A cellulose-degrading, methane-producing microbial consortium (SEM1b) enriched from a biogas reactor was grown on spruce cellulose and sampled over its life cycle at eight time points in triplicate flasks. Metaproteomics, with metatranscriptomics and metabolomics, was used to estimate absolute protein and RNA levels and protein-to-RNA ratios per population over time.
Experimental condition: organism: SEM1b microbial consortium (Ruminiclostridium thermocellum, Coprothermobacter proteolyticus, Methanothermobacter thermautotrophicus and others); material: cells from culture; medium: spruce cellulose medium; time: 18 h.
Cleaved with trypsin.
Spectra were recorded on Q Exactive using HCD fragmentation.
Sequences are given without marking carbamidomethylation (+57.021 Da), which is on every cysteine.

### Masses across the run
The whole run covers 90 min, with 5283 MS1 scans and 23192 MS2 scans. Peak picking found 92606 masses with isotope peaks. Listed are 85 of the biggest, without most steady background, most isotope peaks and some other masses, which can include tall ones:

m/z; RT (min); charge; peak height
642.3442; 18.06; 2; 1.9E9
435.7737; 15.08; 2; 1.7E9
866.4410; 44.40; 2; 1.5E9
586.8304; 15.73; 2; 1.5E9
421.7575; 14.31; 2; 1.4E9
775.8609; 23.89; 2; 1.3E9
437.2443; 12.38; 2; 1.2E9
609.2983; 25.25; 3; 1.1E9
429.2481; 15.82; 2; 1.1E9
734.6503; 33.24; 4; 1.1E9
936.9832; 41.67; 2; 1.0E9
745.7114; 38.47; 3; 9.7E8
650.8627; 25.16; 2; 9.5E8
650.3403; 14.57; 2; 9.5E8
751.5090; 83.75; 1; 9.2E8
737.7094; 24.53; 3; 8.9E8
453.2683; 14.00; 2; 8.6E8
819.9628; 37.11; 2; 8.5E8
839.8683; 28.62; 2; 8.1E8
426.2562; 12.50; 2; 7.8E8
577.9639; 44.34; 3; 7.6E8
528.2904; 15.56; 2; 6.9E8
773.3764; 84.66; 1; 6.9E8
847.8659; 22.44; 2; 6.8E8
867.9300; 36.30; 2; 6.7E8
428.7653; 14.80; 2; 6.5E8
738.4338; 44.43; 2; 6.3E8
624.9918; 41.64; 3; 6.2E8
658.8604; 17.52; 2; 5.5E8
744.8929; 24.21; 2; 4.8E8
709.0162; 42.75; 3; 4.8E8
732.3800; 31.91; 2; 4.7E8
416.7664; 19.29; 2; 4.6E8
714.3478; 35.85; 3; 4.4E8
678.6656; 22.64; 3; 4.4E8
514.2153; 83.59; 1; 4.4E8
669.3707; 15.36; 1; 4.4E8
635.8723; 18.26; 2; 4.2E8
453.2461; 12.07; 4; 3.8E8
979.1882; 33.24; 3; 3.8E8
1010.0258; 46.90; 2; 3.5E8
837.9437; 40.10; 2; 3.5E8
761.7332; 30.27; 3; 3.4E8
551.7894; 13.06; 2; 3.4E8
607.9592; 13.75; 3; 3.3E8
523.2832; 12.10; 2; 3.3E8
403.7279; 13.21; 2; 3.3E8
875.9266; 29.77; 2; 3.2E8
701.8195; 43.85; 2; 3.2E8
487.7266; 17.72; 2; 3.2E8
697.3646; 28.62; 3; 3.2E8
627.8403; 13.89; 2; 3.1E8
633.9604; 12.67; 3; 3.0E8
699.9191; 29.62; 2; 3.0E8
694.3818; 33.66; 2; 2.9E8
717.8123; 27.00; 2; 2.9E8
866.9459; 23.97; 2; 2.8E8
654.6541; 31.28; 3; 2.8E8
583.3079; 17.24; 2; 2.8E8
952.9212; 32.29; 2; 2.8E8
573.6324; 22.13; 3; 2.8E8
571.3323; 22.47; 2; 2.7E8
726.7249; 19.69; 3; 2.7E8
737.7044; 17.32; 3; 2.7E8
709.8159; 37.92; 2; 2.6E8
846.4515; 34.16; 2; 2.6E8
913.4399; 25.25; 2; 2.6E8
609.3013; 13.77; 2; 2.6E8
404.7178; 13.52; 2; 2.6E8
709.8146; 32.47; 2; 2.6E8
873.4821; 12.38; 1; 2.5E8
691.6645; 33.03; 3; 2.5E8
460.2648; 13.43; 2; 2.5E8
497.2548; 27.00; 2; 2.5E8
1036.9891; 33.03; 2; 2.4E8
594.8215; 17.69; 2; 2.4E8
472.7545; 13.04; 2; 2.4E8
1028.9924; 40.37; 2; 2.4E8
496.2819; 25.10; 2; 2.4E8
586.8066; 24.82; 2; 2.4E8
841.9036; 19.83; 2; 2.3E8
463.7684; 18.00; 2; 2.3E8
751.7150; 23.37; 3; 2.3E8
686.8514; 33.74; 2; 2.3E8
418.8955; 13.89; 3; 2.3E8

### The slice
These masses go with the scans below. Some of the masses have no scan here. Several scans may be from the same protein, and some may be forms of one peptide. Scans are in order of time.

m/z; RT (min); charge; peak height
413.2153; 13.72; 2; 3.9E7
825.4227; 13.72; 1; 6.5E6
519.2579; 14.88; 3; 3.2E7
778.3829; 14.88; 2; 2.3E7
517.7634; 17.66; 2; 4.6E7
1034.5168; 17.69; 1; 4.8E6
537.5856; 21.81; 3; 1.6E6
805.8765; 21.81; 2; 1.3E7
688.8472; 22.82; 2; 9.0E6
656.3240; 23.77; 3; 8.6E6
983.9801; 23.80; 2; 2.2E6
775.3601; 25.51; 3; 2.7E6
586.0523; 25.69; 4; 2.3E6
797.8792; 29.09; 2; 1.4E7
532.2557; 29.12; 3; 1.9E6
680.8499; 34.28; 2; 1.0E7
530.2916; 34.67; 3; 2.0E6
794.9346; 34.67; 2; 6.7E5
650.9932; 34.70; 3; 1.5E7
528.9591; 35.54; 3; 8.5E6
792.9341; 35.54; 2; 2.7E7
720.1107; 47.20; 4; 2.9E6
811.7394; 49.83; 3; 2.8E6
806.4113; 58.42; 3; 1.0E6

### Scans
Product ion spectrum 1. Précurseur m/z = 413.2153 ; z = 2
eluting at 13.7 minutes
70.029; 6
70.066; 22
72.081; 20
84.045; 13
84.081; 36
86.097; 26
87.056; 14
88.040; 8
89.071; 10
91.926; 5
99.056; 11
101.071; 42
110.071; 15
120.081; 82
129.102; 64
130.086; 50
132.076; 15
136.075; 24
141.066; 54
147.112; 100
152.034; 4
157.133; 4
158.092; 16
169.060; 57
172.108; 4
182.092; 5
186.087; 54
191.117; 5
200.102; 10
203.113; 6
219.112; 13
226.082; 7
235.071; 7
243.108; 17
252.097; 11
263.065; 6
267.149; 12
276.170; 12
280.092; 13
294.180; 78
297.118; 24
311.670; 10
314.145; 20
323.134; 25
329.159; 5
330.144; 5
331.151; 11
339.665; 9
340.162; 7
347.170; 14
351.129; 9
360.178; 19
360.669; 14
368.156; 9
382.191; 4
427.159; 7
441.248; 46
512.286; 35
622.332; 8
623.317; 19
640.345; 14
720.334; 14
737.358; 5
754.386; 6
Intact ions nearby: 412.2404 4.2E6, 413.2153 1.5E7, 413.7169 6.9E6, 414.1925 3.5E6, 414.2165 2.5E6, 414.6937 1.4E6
Possible peptides:
- ANQAFFK: 99%
From: M18 family aminopeptidase (lap, B5Y7J5, Coprothermobacter proteolyticus)
Fragment matches: 147.112 y1 | 294.180 y2 | 441.248 y3 | 512.286 y4 | 640.345 y5 | 754.386 y6 | 186.087 b2 | 314.145 b3 | 129.102 y1-H2O | 130.086 y1-NH3 | 276.170 y2-H2O | 623.317 y5-NH3 | 737.358 y6-NH3 | 169.060 b2-NH3 | 297.118 b3-NH3 | 368.156 b4-NH3 | 158.092 a2 | 172.108 internal-QA-CO | 191.117 internal-AF-CO | 200.102 internal-QA | 219.112 internal-AF | 243.108 internal-NQ | 347.170 internal-QAF | 84.045 imm. Q-NH3 | 84.081 imm. K-NH3 | 87.056 imm. N | 101.071 imm. Q | 120.081 imm. F

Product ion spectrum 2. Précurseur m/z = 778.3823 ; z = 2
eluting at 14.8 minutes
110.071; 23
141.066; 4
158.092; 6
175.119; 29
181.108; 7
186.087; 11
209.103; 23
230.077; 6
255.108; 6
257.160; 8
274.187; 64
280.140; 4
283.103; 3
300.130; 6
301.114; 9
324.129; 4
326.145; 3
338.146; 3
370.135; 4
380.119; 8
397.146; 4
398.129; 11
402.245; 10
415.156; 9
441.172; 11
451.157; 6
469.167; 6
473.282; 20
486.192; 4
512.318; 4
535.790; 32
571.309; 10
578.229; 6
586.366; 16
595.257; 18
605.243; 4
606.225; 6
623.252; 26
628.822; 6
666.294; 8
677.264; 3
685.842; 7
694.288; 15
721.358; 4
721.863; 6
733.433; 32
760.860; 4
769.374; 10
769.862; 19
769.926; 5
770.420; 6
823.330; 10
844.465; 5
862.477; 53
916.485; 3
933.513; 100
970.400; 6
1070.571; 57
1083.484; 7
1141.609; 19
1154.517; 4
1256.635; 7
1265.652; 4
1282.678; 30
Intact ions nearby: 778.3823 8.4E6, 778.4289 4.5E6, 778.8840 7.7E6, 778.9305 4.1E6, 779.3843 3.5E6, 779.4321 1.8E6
Possible peptides:
- GGANDAHAEFLAQVR: 99%
From: M18 family aminopeptidase (lap, B5Y7J5, Coprothermobacter proteolyticus)
Fragment matches: 175.119 y1 | 274.187 y2 | 402.245 y3 | 473.282 y4 | 586.366 y5 | 733.433 y6 | 862.477 y7 | 933.513 y8 | 1070.571 y9 | 535.790 y9++ | 1141.609 y10 | 571.309 y10++ | 1256.635 y11 | 628.822 y11++ | 685.842 y12++ | 721.358 y13++ | 186.087 b3 | 300.130 b4 | 415.156 b5 | 486.192 b6 | 623.252 b7 | 694.288 b8 | 823.330 b9 | 970.400 b10 | 1083.484 b11 | 1154.517 b12 | 257.160 y2-NH3 | 844.465 y7-H2O | 916.485 y8-NH3 | 283.103 b4-NH3 | 397.146 b5-H2O | 398.129 b5-NH3 | 469.167 b6-NH3 | 605.243 b7-H2O | 606.225 b7-NH3 | 677.264 b8-NH3 | 158.092 a3 | 595.257 a7 | 666.294 a8 | 769.374 p-H2O++ | 769.862 p-NH3++ | 181.108 internal-AH-CO | 209.103 internal-AH | 230.077 internal-ND | 280.140 internal-AHA | 301.114 internal-AND | 324.129 internal-DAH | 338.146 internal-HAE | 110.071 imm. H | 721.863 y13++ 13C

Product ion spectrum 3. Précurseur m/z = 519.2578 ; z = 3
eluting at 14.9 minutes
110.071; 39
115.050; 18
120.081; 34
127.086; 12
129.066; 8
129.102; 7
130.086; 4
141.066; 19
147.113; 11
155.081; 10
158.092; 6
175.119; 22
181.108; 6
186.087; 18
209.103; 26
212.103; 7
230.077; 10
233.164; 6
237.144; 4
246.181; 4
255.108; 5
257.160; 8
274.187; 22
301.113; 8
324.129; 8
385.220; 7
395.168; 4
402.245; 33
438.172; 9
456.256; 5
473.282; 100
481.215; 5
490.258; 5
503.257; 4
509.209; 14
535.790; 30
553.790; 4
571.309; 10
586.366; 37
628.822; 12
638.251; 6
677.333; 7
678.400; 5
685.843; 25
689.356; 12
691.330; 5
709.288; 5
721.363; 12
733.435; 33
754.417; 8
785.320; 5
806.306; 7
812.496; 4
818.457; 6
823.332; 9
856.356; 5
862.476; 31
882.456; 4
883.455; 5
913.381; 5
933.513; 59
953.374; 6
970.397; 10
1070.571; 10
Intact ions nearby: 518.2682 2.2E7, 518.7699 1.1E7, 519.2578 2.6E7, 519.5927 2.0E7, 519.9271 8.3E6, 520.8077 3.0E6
The same neutral mass as scan 2, at another charge and at about the same time. The peaks in common include scan 2's y7, y8, y9, y9++, y10++, y11++, y12++ and y13++.
Possible peptides:
- GGANDAHAEFLAQVR: 99%
From: M18 family aminopeptidase (lap, B5Y7J5, Coprothermobacter proteolyticus)
Fragment matches: 175.119 y1 | 274.187 y2 | 402.245 y3 | 473.282 y4 | 237.144 y4++ | 586.366 y5 | 733.435 y6 | 862.476 y7 | 933.513 y8 | 1070.571 y9 | 535.790 y9++ | 571.309 y10++ | 628.822 y11++ | 685.843 y12++ | 721.363 y13++ | 115.050 b2 | 186.087 b3 | 823.332 b9 | 970.397 b10 | 691.330 b14++ | 257.160 y2-NH3 | 385.220 y3-NH3 | 456.256 y4-NH3 | 677.333 y12-NH3++ | 806.306 b9-NH3 | 953.374 b10-NH3 | 158.092 a3 | 129.066 internal-GA | 181.108 internal-AH-CO | 209.103 internal-AH | 230.077 internal-ND | 301.113 internal-AND | 324.129 internal-DAH | 395.168 internal-DAHA | 438.172 internal-NDAH | 110.071 imm. H | 120.081 imm. F

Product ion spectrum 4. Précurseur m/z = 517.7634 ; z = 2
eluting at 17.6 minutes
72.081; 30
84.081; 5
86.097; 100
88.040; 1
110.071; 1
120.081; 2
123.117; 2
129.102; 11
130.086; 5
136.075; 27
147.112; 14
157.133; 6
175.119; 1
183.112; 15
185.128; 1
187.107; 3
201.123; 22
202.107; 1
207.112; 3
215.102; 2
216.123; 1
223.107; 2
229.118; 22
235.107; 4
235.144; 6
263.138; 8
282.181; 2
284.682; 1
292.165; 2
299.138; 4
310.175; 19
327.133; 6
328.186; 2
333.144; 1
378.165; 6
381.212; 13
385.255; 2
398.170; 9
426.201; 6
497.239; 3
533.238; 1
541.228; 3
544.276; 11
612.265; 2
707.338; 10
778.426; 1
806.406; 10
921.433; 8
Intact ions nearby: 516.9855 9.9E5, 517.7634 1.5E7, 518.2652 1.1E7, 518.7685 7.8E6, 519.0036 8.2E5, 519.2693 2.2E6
Possible peptides:
- LDVYYAYK: 99%
From: M18 family aminopeptidase (lap, B5Y7J5, Coprothermobacter proteolyticus)
Fragment matches: 147.112 y1 | 310.175 y2 | 381.212 y3 | 544.276 y4 | 707.338 y5 | 806.406 y6 | 921.433 y7 | 229.118 b2 | 328.186 b3 | 129.102 y1-H2O | 130.086 y1-NH3 | 292.165 y2-H2O | 201.123 a2 | 187.107 internal-DV-CO | 207.112 internal-YA-CO | 215.102 internal-DV | 235.107 internal-YA | 235.144 internal-VY-CO | 263.138 internal-VY | 299.138 internal-YY-CO | 327.133 internal-YY | 378.165 internal-DVY | 398.170 internal-YYA | 426.201 internal-VYY | 497.239 internal-VYYA | 541.228 internal-DVYY | 72.081 imm. V | 84.081 imm. K-NH3 | 86.097 imm. L/I | 88.040 imm. D | 136.075 imm. Y

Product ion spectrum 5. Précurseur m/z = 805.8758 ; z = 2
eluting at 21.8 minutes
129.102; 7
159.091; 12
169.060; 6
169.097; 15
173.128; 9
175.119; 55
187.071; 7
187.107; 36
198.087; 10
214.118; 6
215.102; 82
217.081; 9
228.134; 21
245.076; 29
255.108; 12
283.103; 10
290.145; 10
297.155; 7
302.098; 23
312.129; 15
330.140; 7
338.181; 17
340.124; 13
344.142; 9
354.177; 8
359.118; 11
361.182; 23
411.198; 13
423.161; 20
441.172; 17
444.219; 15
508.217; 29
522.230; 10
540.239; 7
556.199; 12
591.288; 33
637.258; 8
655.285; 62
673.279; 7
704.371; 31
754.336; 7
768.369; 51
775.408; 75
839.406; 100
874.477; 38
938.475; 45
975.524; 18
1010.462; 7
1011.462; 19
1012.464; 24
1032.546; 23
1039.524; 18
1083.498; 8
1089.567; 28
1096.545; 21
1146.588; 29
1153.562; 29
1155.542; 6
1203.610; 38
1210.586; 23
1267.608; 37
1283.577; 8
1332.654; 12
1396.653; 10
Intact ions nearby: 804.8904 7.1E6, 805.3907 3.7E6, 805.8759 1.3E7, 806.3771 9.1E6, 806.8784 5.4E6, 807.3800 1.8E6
Possible peptides:
- VDEGGGGTVALFM[Oxidation]ADR: 99%
From: M18 family aminopeptidase (lap, B5Y7J5, Coprothermobacter proteolyticus)
Fragment matches: 175.119 y1 | 290.145 y2 | 361.182 y3 | 508.217 y4 | 655.285 y5 | 768.369 y6 | 839.406 y7 | 938.475 y8 | 1039.524 y9 | 1096.545 y10 | 1153.562 y11 | 1210.586 y12 | 1267.608 y13 | 1396.653 y14 | 215.102 b2 | 344.142 b3 | 673.279 b8 | 444.219 y4-CH4SO | 591.288 y5-CH4SO | 704.371 y6-CH4SO | 775.408 y7-CH4SO | 874.477 y8-CH4SO | 975.524 y9-CH4SO | 1032.546 y10-CH4SO | 1089.567 y11-CH4SO | 1146.588 y12-CH4SO | 1203.610 y13-CH4SO | 1332.654 y14-CH4SO | 754.336 b9-H2O | 187.107 a2 | 169.060 internal-EG-H2O | 187.071 internal-EG | 217.081 internal-DE-CO | 245.076 internal-DE | 302.098 internal-DEG | 359.118 internal-DEGG

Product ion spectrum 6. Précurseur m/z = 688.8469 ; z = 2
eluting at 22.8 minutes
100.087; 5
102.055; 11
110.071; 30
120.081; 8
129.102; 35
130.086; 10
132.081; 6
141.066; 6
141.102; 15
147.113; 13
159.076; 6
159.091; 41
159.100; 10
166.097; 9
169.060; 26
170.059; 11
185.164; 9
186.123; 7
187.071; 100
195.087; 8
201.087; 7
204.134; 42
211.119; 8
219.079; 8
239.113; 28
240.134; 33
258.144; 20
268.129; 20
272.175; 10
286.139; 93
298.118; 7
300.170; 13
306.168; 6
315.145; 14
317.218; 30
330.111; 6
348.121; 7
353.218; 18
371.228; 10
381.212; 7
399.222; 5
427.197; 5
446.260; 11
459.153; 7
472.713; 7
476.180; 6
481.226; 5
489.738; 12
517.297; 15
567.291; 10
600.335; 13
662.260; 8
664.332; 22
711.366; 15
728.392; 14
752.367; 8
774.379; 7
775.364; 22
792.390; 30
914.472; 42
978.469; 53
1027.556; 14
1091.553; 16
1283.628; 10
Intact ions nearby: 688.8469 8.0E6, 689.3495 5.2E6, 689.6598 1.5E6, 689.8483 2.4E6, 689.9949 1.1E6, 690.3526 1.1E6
Possible peptides:
- EGVIWQM[Oxidation]AELGK: 99%
From: M18 family aminopeptidase (lap, B5Y7J5, Coprothermobacter proteolyticus)
Fragment matches: 147.113 y1 | 204.134 y2 | 317.218 y3 | 446.260 y4 | 517.297 y5 | 664.332 y6 | 792.390 y7 | 978.469 y8 | 489.738 y8++ | 1091.553 y9 | 187.071 b2 | 286.139 b3 | 399.222 b4 | 129.102 y1-H2O | 130.086 y1-NH3 | 186.123 y2-H2O | 600.335 y6-CH4SO | 728.392 y7-CH4SO | 774.379 y7-H2O | 775.364 y7-NH3 | 914.472 y8-CH4SO | 481.226 y8-NH3++ | 1027.556 y9-CH4SO | 169.060 b2-H2O | 268.129 b3-H2O | 381.212 b4-H2O | 567.291 b5-H2O | 102.055 a1 | 159.076 a2 | 258.144 a3 | 371.228 a4 | 201.087 internal-AE | 219.079 internal-M[Oxidation]A | 272.175 internal-IW-CO | 300.170 internal-IW | 315.145 internal-WQ | 330.111 internal-M[Oxidation]AE-H2O | 348.121 internal-M[Oxidation]AE | 476.180 internal-QM[Oxidation]AE | 159.091 imm. W

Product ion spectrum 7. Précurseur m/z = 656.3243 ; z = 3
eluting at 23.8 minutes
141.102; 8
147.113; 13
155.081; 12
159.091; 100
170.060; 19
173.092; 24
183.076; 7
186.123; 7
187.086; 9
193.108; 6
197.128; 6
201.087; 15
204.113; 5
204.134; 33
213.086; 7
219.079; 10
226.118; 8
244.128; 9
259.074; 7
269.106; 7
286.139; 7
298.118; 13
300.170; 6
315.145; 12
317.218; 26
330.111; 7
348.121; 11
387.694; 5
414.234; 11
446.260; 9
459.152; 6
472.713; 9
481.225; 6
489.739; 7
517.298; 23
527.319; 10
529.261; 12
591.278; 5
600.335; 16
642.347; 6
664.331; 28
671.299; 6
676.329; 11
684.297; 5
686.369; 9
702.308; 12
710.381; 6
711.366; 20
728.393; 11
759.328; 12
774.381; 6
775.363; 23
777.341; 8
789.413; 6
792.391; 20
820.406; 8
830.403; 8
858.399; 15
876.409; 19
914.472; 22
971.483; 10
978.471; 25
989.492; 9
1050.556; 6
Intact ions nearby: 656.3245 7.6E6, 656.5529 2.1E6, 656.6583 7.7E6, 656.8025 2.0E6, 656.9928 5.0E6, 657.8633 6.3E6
Relative to scan 6, the neutral mass is about 590.27 Da heavier. Shared peaks include that scan's y2, y3, y4, y5, y6, y7, y8 and y8++. Moved by the same mass: that scan's b2 to 777.341 (b7 here), b3 to 876.409 (b8 here), b4 to 989.492 (b9 here).
Possible peptides:
- EAFDKEGVIWQM[Oxidation]AELGK: 99%
From: M18 family aminopeptidase (lap, B5Y7J5, Coprothermobacter proteolyticus)
Fragment matches: 147.113 y1 | 204.134 y2 | 317.218 y3 | 446.260 y4 | 517.298 y5 | 664.331 y6 | 792.391 y7 | 978.471 y8 | 489.739 y8++ | 201.087 b2 | 591.278 b5 | 777.341 b7 | 876.409 b8 | 989.492 b9 | 186.123 y2-H2O | 600.335 y6-CH4SO | 728.393 y7-CH4SO | 774.381 y7-H2O | 775.363 y7-NH3 | 387.694 y7-H2O++ | 914.472 y8-CH4SO | 481.225 y8-NH3++ | 183.076 b2-H2O | 702.308 b6-H2O | 759.328 b7-H2O | 858.399 b8-H2O | 971.483 b9-H2O | 173.092 a2 | 219.079 internal-M[Oxidation]A | 244.128 internal-DK | 286.139 internal-EGV | 300.170 internal-IW | 315.145 internal-WQ | 330.111 internal-M[Oxidation]AE-H2O | 348.121 internal-M[Oxidation]AE | 414.234 internal-KEGV | 159.091 imm. W

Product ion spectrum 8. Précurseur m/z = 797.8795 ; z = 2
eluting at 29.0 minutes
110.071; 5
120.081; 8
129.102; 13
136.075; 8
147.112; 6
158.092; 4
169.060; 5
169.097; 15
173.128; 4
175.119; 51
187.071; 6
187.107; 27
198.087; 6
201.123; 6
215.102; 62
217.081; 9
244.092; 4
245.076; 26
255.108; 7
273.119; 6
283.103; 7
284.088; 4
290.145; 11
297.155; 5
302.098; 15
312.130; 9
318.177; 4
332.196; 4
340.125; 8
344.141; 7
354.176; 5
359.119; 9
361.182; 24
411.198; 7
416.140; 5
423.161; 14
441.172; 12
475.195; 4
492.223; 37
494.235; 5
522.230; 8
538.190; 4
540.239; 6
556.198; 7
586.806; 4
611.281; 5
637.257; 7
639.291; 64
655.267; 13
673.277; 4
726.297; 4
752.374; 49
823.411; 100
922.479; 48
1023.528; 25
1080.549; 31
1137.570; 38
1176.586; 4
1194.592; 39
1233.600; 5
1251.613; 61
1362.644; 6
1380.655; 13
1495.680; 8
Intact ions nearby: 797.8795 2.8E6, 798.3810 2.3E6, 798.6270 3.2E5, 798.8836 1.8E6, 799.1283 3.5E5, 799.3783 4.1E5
Compared with scan 5, the neutral mass is about 15.99 Da lighter. The peaks in common include that scan's b2, b3, b8, y1, y2 and y3. Moved by the same mass: that scan's y4 to 492.223, y5 to 639.291, y6 to 752.374, y7 to 823.411, y8 to 922.479.
Possible peptides:
- VDEGGGGTVALFMADR: 99%
From: M18 family aminopeptidase (lap, B5Y7J5, Coprothermobacter proteolyticus)
Fragment matches: 175.119 y1 | 290.145 y2 | 361.182 y3 | 492.223 y4 | 639.291 y5 | 752.374 y6 | 823.411 y7 | 922.479 y8 | 1023.528 y9 | 1080.549 y10 | 1137.570 y11 | 1194.592 y12 | 1251.613 y13 | 1380.655 y14 | 1495.680 y15 | 215.102 b2 | 344.141 b3 | 673.277 b8 | 158.092 y1-NH3 | 273.119 y2-NH3 | 475.195 y4-NH3 | 1176.586 y12-H2O | 1233.600 y13-H2O | 1362.644 y14-H2O | 655.267 b8-H2O | 187.107 a2 | 169.060 internal-EG-H2O | 173.128 internal-TV-CO | 187.071 internal-EG | 201.123 internal-TV | 217.081 internal-DE-CO | 244.092 internal-EGG | 245.076 internal-DE | 284.088 internal-DEG-H2O | 302.098 internal-DEG | 332.196 internal-ALF | 359.119 internal-DEGG | 120.081 imm. F

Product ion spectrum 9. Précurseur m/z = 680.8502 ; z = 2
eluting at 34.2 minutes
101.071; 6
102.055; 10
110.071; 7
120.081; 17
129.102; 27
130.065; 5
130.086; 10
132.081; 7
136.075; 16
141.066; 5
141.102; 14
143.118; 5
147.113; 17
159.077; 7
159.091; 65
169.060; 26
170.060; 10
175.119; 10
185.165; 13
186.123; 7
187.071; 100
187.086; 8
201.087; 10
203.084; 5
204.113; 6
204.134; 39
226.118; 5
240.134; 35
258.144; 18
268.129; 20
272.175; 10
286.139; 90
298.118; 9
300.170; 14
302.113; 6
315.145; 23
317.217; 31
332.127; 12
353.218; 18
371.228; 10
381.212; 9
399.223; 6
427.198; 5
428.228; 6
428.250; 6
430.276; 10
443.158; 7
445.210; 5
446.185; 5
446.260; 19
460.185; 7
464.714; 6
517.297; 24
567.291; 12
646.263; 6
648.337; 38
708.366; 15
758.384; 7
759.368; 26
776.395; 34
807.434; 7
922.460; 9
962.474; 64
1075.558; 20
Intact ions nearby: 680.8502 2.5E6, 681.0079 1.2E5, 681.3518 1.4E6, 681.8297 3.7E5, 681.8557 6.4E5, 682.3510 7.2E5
Relative to scan 6, this peptide measures about 15.99 Da lighter. Shared peaks include scan 6's b2, b3, b4, y1, y2, y3, y4 and y5. Shifted by that mass: that scan's y6 to 648.337, y7 to 776.395, y8 to 962.474, y9 to 1075.558.
Possible peptides:
- EGVIWQMAELGK: 99%
From: M18 family aminopeptidase (lap, B5Y7J5, Coprothermobacter proteolyticus)
Fragment matches: 147.113 y1 | 204.134 y2 | 317.217 y3 | 446.260 y4 | 517.297 y5 | 648.337 y6 | 776.395 y7 | 962.474 y8 | 1075.558 y9 | 187.071 b2 | 286.139 b3 | 399.223 b4 | 129.102 y1-H2O | 130.086 y1-NH3 | 186.123 y2-H2O | 428.250 y4-H2O | 758.384 y7-H2O | 759.368 y7-NH3 | 169.060 b2-H2O | 268.129 b3-H2O | 381.212 b4-H2O | 567.291 b5-H2O | 102.055 a1 | 159.077 a2 | 258.144 a3 | 371.228 a4 | 201.087 internal-AE | 203.084 internal-MA | 272.175 internal-IW-CO | 300.170 internal-IW | 315.145 internal-WQ | 332.127 internal-MAE | 428.228 internal-IWQ | 445.210 internal-MAEL | 446.185 internal-WQM | 460.185 internal-QMAE | 101.071 imm. Q | 159.091 imm. W

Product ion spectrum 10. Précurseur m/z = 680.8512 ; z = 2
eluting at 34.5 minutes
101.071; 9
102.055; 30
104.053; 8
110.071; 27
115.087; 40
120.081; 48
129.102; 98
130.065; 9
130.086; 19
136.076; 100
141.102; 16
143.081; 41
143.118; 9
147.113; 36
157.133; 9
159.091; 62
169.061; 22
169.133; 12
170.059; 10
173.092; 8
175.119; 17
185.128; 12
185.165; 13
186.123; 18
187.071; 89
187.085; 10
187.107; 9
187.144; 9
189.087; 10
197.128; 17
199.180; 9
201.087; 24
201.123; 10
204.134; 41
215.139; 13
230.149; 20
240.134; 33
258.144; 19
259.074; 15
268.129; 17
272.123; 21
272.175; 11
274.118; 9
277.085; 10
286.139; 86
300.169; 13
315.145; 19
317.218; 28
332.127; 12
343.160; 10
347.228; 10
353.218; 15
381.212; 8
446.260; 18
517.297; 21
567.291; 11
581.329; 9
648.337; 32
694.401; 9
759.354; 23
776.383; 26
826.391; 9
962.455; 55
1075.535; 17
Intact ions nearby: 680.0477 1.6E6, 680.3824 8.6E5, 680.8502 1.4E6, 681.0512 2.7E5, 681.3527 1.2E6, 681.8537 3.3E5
The same precursor as scan 9 and at about the same time. Shared peaks include scan 9's b2, b3, y1, y2, y3, y4, y5 and y6.
Possible peptides:
- EGVIWQMAELGK: 99%
From: M18 family aminopeptidase (lap, B5Y7J5, Coprothermobacter proteolyticus)
Fragment matches: 147.113 y1 | 204.134 y2 | 317.218 y3 | 446.260 y4 | 517.297 y5 | 648.337 y6 | 187.071 b2 | 286.139 b3 | 129.102 y1-H2O | 130.086 y1-NH3 | 186.123 y2-H2O | 187.107 y2-NH3 | 169.061 b2-H2O | 268.129 b3-H2O | 381.212 b4-H2O | 567.291 b5-H2O | 826.391 b7-H2O | 102.055 a1 | 258.144 a3 | 332.127 internal-MAE | 101.071 imm. Q | 104.053 imm. M | 159.091 imm. W

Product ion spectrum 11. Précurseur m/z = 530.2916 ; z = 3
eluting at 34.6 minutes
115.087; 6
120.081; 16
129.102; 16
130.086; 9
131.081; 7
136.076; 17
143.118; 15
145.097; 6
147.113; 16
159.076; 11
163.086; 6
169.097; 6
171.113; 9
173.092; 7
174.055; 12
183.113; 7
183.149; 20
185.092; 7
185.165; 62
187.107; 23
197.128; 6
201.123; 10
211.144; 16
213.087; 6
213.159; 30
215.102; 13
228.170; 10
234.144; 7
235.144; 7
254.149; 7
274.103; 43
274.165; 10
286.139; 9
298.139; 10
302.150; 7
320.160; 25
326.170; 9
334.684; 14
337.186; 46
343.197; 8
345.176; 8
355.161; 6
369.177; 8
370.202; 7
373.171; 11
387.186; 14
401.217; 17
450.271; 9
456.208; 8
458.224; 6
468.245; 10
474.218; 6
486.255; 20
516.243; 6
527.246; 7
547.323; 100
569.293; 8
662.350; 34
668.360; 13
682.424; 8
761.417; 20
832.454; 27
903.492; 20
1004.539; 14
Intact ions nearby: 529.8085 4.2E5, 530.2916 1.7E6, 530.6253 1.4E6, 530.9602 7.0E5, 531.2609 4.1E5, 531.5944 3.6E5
Possible peptides:
- VLSADVTAAVDPIW[Trp->Kynurenin]K: 90%
From: M18 family aminopeptidase (lap, B5Y7J5, Coprothermobacter proteolyticus)
Fragment matches: 147.113 y1 | 337.186 y2 | 169.097 y2++ | 450.271 y3 | 547.323 y4 | 274.165 y4++ | 662.350 y5 | 761.417 y6 | 832.454 y7 | 903.492 y8 | 1004.539 y9 | 213.159 b2 | 486.255 b5 | 129.102 y1-H2O | 130.086 y1-NH3 | 320.160 y2-NH3 | 468.245 b5-H2O | 668.360 b7-H2O | 185.165 a2 | 131.081 internal-SA-CO | 143.118 internal-AV-CO | 145.097 internal-TA-CO | 159.076 internal-SA | 171.113 internal-AV | 173.092 internal-TA | 183.113 internal-LS-H2O | 183.149 internal-PI-CO | 185.092 internal-DP-CO | 187.107 internal-DV-CO | 201.123 internal-LS | 211.144 internal-PI | 213.087 internal-DP | 215.102 internal-DV | 274.103 internal-SAD | 286.139 internal-ADV | 326.170 internal-DPI | 343.197 internal-VTAA | 373.171 internal-SADV | 387.186 internal-LSAD | 401.217 internal-PIW[Trp->Kynurenin] | 516.243 internal-DPIW[Trp->Kynurenin]

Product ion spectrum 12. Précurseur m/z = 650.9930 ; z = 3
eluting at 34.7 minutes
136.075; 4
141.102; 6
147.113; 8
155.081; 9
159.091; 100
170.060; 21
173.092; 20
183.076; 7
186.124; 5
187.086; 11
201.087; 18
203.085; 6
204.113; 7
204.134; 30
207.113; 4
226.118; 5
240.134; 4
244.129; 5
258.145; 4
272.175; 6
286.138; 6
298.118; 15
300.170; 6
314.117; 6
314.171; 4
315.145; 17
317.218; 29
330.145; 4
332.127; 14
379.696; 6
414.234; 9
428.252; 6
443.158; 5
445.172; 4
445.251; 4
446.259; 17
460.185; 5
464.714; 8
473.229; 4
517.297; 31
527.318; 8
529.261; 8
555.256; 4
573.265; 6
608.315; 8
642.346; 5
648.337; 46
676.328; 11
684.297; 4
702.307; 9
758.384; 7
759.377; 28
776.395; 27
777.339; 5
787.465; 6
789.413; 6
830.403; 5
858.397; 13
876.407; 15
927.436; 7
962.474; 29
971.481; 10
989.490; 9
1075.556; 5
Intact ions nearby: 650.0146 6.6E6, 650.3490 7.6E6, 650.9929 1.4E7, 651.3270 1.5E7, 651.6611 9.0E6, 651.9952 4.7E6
Against scan 7, this peptide measures about 15.99 Da lighter. Recurring here: that scan's b7, b8, b9, y1, y2, y3, y4 and y5. Shifted by that mass: scan 7's y6 to 648.337, y7 to 776.395, y8 to 962.474.
Possible peptides:
- EAFDKEGVIWQMAELGK: 99%
From: M18 family aminopeptidase (lap, B5Y7J5, Coprothermobacter proteolyticus)
Fragment matches: 147.113 y1 | 204.134 y2 | 317.218 y3 | 446.259 y4 | 517.297 y5 | 648.337 y6 | 776.395 y7 | 962.474 y8 | 1075.556 y9 | 201.087 b2 | 777.339 b7 | 876.407 b8 | 989.490 b9 | 186.124 y2-H2O | 428.252 y4-H2O | 758.384 y7-H2O | 379.696 y7-H2O++ | 473.229 y8-NH3++ | 183.076 b2-H2O | 330.145 b3-H2O | 445.172 b4-H2O | 573.265 b5-H2O | 702.307 b6-H2O | 858.397 b8-H2O | 971.481 b9-H2O | 173.092 a2 | 203.085 internal-MA | 240.134 internal-KE-H2O | 244.129 internal-DK | 258.145 internal-KE | 272.175 internal-IW-CO | 286.138 internal-EGV | 300.170 internal-IW | 314.117 internal-MAE-H2O | 314.171 internal-AEL | 315.145 internal-WQ | 332.127 internal-MAE | 414.234 internal-KEGV | 460.185 internal-QMAE | 159.091 imm. W

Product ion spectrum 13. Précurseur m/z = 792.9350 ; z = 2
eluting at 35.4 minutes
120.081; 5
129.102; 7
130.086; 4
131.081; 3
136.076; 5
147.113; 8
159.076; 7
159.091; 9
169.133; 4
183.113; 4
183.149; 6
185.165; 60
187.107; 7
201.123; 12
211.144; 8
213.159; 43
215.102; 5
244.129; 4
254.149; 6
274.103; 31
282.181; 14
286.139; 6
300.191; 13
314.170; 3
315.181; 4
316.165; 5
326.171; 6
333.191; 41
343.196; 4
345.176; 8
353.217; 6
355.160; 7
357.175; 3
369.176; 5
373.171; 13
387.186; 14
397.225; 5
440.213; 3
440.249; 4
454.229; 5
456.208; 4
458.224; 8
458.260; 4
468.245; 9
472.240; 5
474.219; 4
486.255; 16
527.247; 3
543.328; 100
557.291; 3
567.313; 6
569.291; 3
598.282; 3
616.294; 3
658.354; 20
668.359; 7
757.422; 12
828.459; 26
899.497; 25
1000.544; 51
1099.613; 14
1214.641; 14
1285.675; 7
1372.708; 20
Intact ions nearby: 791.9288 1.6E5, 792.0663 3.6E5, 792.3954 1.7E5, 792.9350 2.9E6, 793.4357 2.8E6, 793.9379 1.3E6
Relative to scan 11, this peptide measures about 4.00 Da lighter. The peaks in common include scan 11's b2, b5 and y1. Moved by the same mass: that scan's y2 to 333.191, y4 to 543.328, y5 to 658.354, y8 to 899.497, y9 to 1000.544.
Possible peptides:
- VLSADVTAAVDPIWK: 99%
From: M18 family aminopeptidase (lap, B5Y7J5, Coprothermobacter proteolyticus)
Fragment matches: 147.113 y1 | 333.191 y2 | 543.328 y4 | 658.354 y5 | 899.497 y8 | 1000.544 y9 | 1099.613 y10 | 1214.641 y11 | 1285.675 y12 | 1372.708 y13 | 213.159 b2 | 300.191 b3 | 486.255 b5 | 129.102 y1-H2O | 130.086 y1-NH3 | 315.181 y2-H2O | 316.165 y2-NH3 | 282.181 b3-H2O | 353.217 b4-H2O | 468.245 b5-H2O | 567.313 b6-H2O | 668.359 b7-H2O | 185.165 a2 | 458.260 a5 | 131.081 internal-SA-CO | 159.076 internal-SA | 183.113 internal-LS-H2O | 183.149 internal-PI-CO | 187.107 internal-DV-CO | 201.123 internal-LS | 211.144 internal-PI | 215.102 internal-DV | 244.129 internal-TAA | 274.103 internal-SAD | 286.139 internal-ADV | 326.171 internal-DPI | 343.196 internal-VTAA | 357.175 internal-AAVD | 373.171 internal-SADV | 387.186 internal-LSAD | 397.225 internal-PIW | 159.091 imm. W

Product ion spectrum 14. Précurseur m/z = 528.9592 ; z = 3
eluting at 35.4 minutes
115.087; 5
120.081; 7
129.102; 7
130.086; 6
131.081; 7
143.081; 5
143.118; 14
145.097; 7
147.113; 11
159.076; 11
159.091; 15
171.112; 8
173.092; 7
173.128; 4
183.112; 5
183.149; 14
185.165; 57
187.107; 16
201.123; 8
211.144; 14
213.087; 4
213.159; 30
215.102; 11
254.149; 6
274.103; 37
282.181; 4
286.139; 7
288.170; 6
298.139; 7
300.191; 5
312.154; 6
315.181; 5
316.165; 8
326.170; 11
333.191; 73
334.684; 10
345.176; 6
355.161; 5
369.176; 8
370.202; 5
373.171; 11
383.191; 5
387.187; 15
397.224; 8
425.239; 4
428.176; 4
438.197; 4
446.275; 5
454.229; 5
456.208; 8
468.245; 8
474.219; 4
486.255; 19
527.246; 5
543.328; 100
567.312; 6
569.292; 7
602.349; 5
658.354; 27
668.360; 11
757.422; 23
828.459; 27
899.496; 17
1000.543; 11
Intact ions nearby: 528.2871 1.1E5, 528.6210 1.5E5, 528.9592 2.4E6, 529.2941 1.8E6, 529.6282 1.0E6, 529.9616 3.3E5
Same neutral mass as scan 13, in a different charge state and at about the same time. Recurring here: that scan's b3, b5, y1, y2, y4, y5, y8 and y9.
Possible peptides:
- VLSADVTAAVDPIWK: 99%
From: M18 family aminopeptidase (lap, B5Y7J5, Coprothermobacter proteolyticus)
Fragment matches: 147.113 y1 | 333.191 y2 | 446.275 y3 | 543.328 y4 | 658.354 y5 | 899.496 y8 | 1000.543 y9 | 213.159 b2 | 300.191 b3 | 486.255 b5 | 129.102 y1-H2O | 130.086 y1-NH3 | 315.181 y2-H2O | 316.165 y2-NH3 | 282.181 b3-H2O | 468.245 b5-H2O | 567.312 b6-H2O | 668.360 b7-H2O | 185.165 a2 | 115.087 internal-AA-CO | 131.081 internal-SA-CO | 143.081 internal-AA | 143.118 internal-AV-CO | 145.097 internal-TA-CO | 159.076 internal-SA | 171.112 internal-AV | 173.092 internal-TA | 173.128 internal-LS-CO | 183.112 internal-LS-H2O | 183.149 internal-PI-CO | 187.107 internal-DV-CO | 201.123 internal-LS | 211.144 internal-PI | 213.087 internal-DP | 215.102 internal-DV | 274.103 internal-SAD | 286.139 internal-ADV | 312.154 internal-VDP | 326.170 internal-DPI | 373.171 internal-SADV | 383.191 internal-AVDP | 387.187 internal-LSAD | 397.224 internal-PIW | 425.239 internal-VDPI | 159.091 imm. W

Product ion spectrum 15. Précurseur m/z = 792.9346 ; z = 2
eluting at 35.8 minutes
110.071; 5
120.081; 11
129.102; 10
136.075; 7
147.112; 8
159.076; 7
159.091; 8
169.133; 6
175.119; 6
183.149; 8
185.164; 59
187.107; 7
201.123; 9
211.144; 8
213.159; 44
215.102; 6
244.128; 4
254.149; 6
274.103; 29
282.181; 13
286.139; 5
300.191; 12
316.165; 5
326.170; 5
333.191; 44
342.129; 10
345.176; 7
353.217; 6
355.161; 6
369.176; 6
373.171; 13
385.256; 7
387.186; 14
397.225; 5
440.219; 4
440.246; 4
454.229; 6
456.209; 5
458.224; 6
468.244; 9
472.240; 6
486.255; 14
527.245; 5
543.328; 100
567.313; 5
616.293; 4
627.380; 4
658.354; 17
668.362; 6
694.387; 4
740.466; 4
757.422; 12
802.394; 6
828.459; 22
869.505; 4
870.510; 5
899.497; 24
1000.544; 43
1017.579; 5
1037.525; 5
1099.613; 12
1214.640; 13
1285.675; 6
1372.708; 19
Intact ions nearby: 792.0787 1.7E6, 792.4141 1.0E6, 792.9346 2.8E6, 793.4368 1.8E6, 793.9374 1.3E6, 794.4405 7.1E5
Same precursor as scan 13 and at about the same time. The peaks in common include scan 13's y4, y5, y8, y9, y10, y11, y12 and y13.
Possible peptides:
- VLSADVTAAVDPIWK: 99%
From: M18 family aminopeptidase (lap, B5Y7J5, Coprothermobacter proteolyticus)
Fragment matches: 147.112 y1 | 333.191 y2 | 543.328 y4 | 658.354 y5 | 899.497 y8 | 1000.544 y9 | 1099.613 y10 | 1214.640 y11 | 1285.675 y12 | 1372.708 y13 | 213.159 b2 | 300.191 b3 | 486.255 b5 | 129.102 y1-H2O | 316.165 y2-NH3 | 282.181 b3-H2O | 353.217 b4-H2O | 468.244 b5-H2O | 567.313 b6-H2O | 668.362 b7-H2O | 185.164 a2 | 159.076 internal-SA | 183.149 internal-PI-CO | 187.107 internal-DV-CO | 201.123 internal-LS | 211.144 internal-PI | 215.102 internal-DV | 244.128 internal-TAA | 274.103 internal-SAD | 286.139 internal-ADV | 326.170 internal-DPI | 373.171 internal-SADV | 387.186 internal-LSAD | 397.225 internal-PIW | 159.091 imm. W

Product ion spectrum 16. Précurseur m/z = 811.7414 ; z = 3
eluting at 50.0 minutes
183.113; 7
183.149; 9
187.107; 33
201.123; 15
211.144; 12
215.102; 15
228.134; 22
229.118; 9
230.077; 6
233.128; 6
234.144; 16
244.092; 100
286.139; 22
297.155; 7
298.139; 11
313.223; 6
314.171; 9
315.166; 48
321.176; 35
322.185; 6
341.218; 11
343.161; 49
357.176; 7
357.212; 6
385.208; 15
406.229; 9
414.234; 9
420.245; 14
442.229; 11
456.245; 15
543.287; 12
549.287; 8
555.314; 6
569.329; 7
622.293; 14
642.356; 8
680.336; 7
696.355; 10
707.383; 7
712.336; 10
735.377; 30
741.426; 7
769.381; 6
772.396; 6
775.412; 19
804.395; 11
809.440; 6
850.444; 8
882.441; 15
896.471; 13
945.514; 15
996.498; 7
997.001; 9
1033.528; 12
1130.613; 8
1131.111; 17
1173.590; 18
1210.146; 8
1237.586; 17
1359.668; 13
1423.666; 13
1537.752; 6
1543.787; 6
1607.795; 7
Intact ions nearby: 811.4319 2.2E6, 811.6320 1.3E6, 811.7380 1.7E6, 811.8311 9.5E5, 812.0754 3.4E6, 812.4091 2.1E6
Possible peptides:
- GADVVDIGVALWGM[Oxidation]HSLFEVSSK: 99%
From: M18 family aminopeptidase (lap, B5Y7J5, Coprothermobacter proteolyticus)
Fragment matches: 234.144 y2 | 321.176 y3 | 420.245 y4 | 549.287 y5 | 696.355 y6 | 809.440 y7 | 896.471 y8 | 1033.528 y9 | 1237.586 y11 | 1423.666 y12 | 712.336 y12++ | 1607.795 y14 | 804.395 y14++ | 882.441 y16++ | 996.498 y18++ | 244.092 b3 | 343.161 b4 | 442.229 b5 | 1537.752 b15 | 769.381 b15++ | 1173.590 y11-CH4SO | 1359.668 y12-CH4SO | 680.336 y12-CH4SO++ | 1543.787 y14-CH4SO | 772.396 y14-CH4SO++ | 850.444 y16-CH4SO++ | 315.166 a4 | 414.234 a5 | 183.113 internal-SL-H2O | 187.107 internal-VS | 201.123 internal-SL | 215.102 internal-DV | 228.134 internal-GVA | 229.118 internal-DI | 286.139 internal-ADV | 314.171 internal-DVV | 341.218 internal-IGVA | 385.208 internal-ADVV | 997.001 y18++ 13C

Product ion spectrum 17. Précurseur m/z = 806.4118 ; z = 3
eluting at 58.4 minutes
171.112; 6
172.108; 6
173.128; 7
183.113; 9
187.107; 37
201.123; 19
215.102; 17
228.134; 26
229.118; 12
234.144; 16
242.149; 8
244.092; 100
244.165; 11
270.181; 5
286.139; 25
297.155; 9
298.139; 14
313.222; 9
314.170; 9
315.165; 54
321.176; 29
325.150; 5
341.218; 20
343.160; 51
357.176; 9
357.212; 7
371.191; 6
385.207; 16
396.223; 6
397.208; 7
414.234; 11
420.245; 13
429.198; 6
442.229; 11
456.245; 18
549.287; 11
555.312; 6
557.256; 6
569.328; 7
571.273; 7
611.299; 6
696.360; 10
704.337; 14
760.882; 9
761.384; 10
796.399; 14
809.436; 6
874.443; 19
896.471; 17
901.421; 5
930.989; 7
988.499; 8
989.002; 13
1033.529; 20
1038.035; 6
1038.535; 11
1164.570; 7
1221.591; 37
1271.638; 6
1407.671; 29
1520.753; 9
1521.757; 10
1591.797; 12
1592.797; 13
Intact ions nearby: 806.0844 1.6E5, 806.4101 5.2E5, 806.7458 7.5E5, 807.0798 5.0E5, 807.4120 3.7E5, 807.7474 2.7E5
Relative to scan 16, this peptide measures about 15.99 Da lighter. Shared peaks include scan 16's y2, y3, y4, y5, y6, y7, y8 and y9. Moved by the same mass, divided by the ion's charge: scan 16's b15 to 1521.757, b15++ to 761.384, y11 to 1221.591, y12 to 1407.671, y12++ to 704.337.
Possible peptides:
- GADVVDIGVALWGMHSLFEVSSK: 99%
From: M18 family aminopeptidase (lap, B5Y7J5, Coprothermobacter proteolyticus)
Fragment matches: 234.144 y2 | 321.176 y3 | 420.245 y4 | 549.287 y5 | 696.360 y6 | 809.436 y7 | 896.471 y8 | 1033.529 y9 | 1164.570 y10 | 1221.591 y11 | 611.299 y11++ | 1407.671 y12 | 704.337 y12++ | 1520.753 y13 | 760.882 y13++ | 1591.797 y14 | 796.399 y14++ | 874.443 y16++ | 930.989 y17++ | 988.499 y18++ | 1038.035 y19++ | 244.092 b3 | 343.160 b4 | 442.229 b5 | 557.256 b6 | 1521.757 b15 | 761.384 b15++ | 325.150 b4-H2O | 315.165 a4 | 414.234 a5 | 171.112 internal-IG | 173.128 internal-SL-CO | 183.113 internal-SL-H2O | 187.107 internal-VS | 201.123 internal-SL | 215.102 internal-DV | 228.134 internal-GVA | 229.118 internal-DI | 270.181 internal-IGV | 286.139 internal-ADV | 314.170 internal-DVV | 341.218 internal-IGVA | 385.207 internal-ADVV | 429.198 internal-DVVD | 989.002 y18++ 13C | 1038.535 y19++ 13C | 1592.797 y14 13C

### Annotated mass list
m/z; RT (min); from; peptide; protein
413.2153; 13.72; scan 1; ANQAFFK; lap
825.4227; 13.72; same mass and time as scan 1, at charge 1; ANQAFFK; lap
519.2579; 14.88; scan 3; GGANDAHAEFLAQVR; lap
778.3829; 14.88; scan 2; GGANDAHAEFLAQVR; lap
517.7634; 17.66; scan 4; LDVYYAYK; lap
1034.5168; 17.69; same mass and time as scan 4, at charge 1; LDVYYAYK; lap
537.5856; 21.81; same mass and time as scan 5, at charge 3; VDEGGGGTVALFM[Oxidation]ADR; lap
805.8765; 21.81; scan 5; VDEGGGGTVALFM[Oxidation]ADR; lap
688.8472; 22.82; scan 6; EGVIWQM[Oxidation]AELGK; lap
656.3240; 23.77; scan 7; EAFDKEGVIWQM[Oxidation]AELGK; lap
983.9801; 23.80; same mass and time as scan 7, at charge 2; EAFDKEGVIWQM[Oxidation]AELGK; lap
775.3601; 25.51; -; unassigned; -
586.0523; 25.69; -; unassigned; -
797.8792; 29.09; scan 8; VDEGGGGTVALFMADR; lap
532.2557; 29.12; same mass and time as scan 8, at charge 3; VDEGGGGTVALFMADR; lap
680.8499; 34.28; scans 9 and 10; EGVIWQMAELGK; lap
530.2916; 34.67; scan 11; VLSADVTAAVDPIW[Trp->Kynurenin]K; lap
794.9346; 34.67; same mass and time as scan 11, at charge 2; VLSADVTAAVDPIW[Trp->Kynurenin]K; lap
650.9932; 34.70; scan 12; EAFDKEGVIWQMAELGK; lap
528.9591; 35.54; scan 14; VLSADVTAAVDPIWK; lap
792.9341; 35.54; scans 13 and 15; VLSADVTAAVDPIWK; lap
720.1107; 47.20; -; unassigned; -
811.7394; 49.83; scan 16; GADVVDIGVALWGM[Oxidation]HSLFEVSSK; lap
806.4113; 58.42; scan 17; GADVVDIGVALWGMHSLFEVSSK; lap

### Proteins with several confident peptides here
- Scans 1, 2, 3, 4, 5, 6, 7, 8, 9, 10, 11, 12, 13, 14, 15, 16 and 17: 8 peptides of M18 family aminopeptidase (lap, B5Y7J5, Coprothermobacter proteolyticus). These scans cover residues 332-346 and 373-458 of its 461 residues.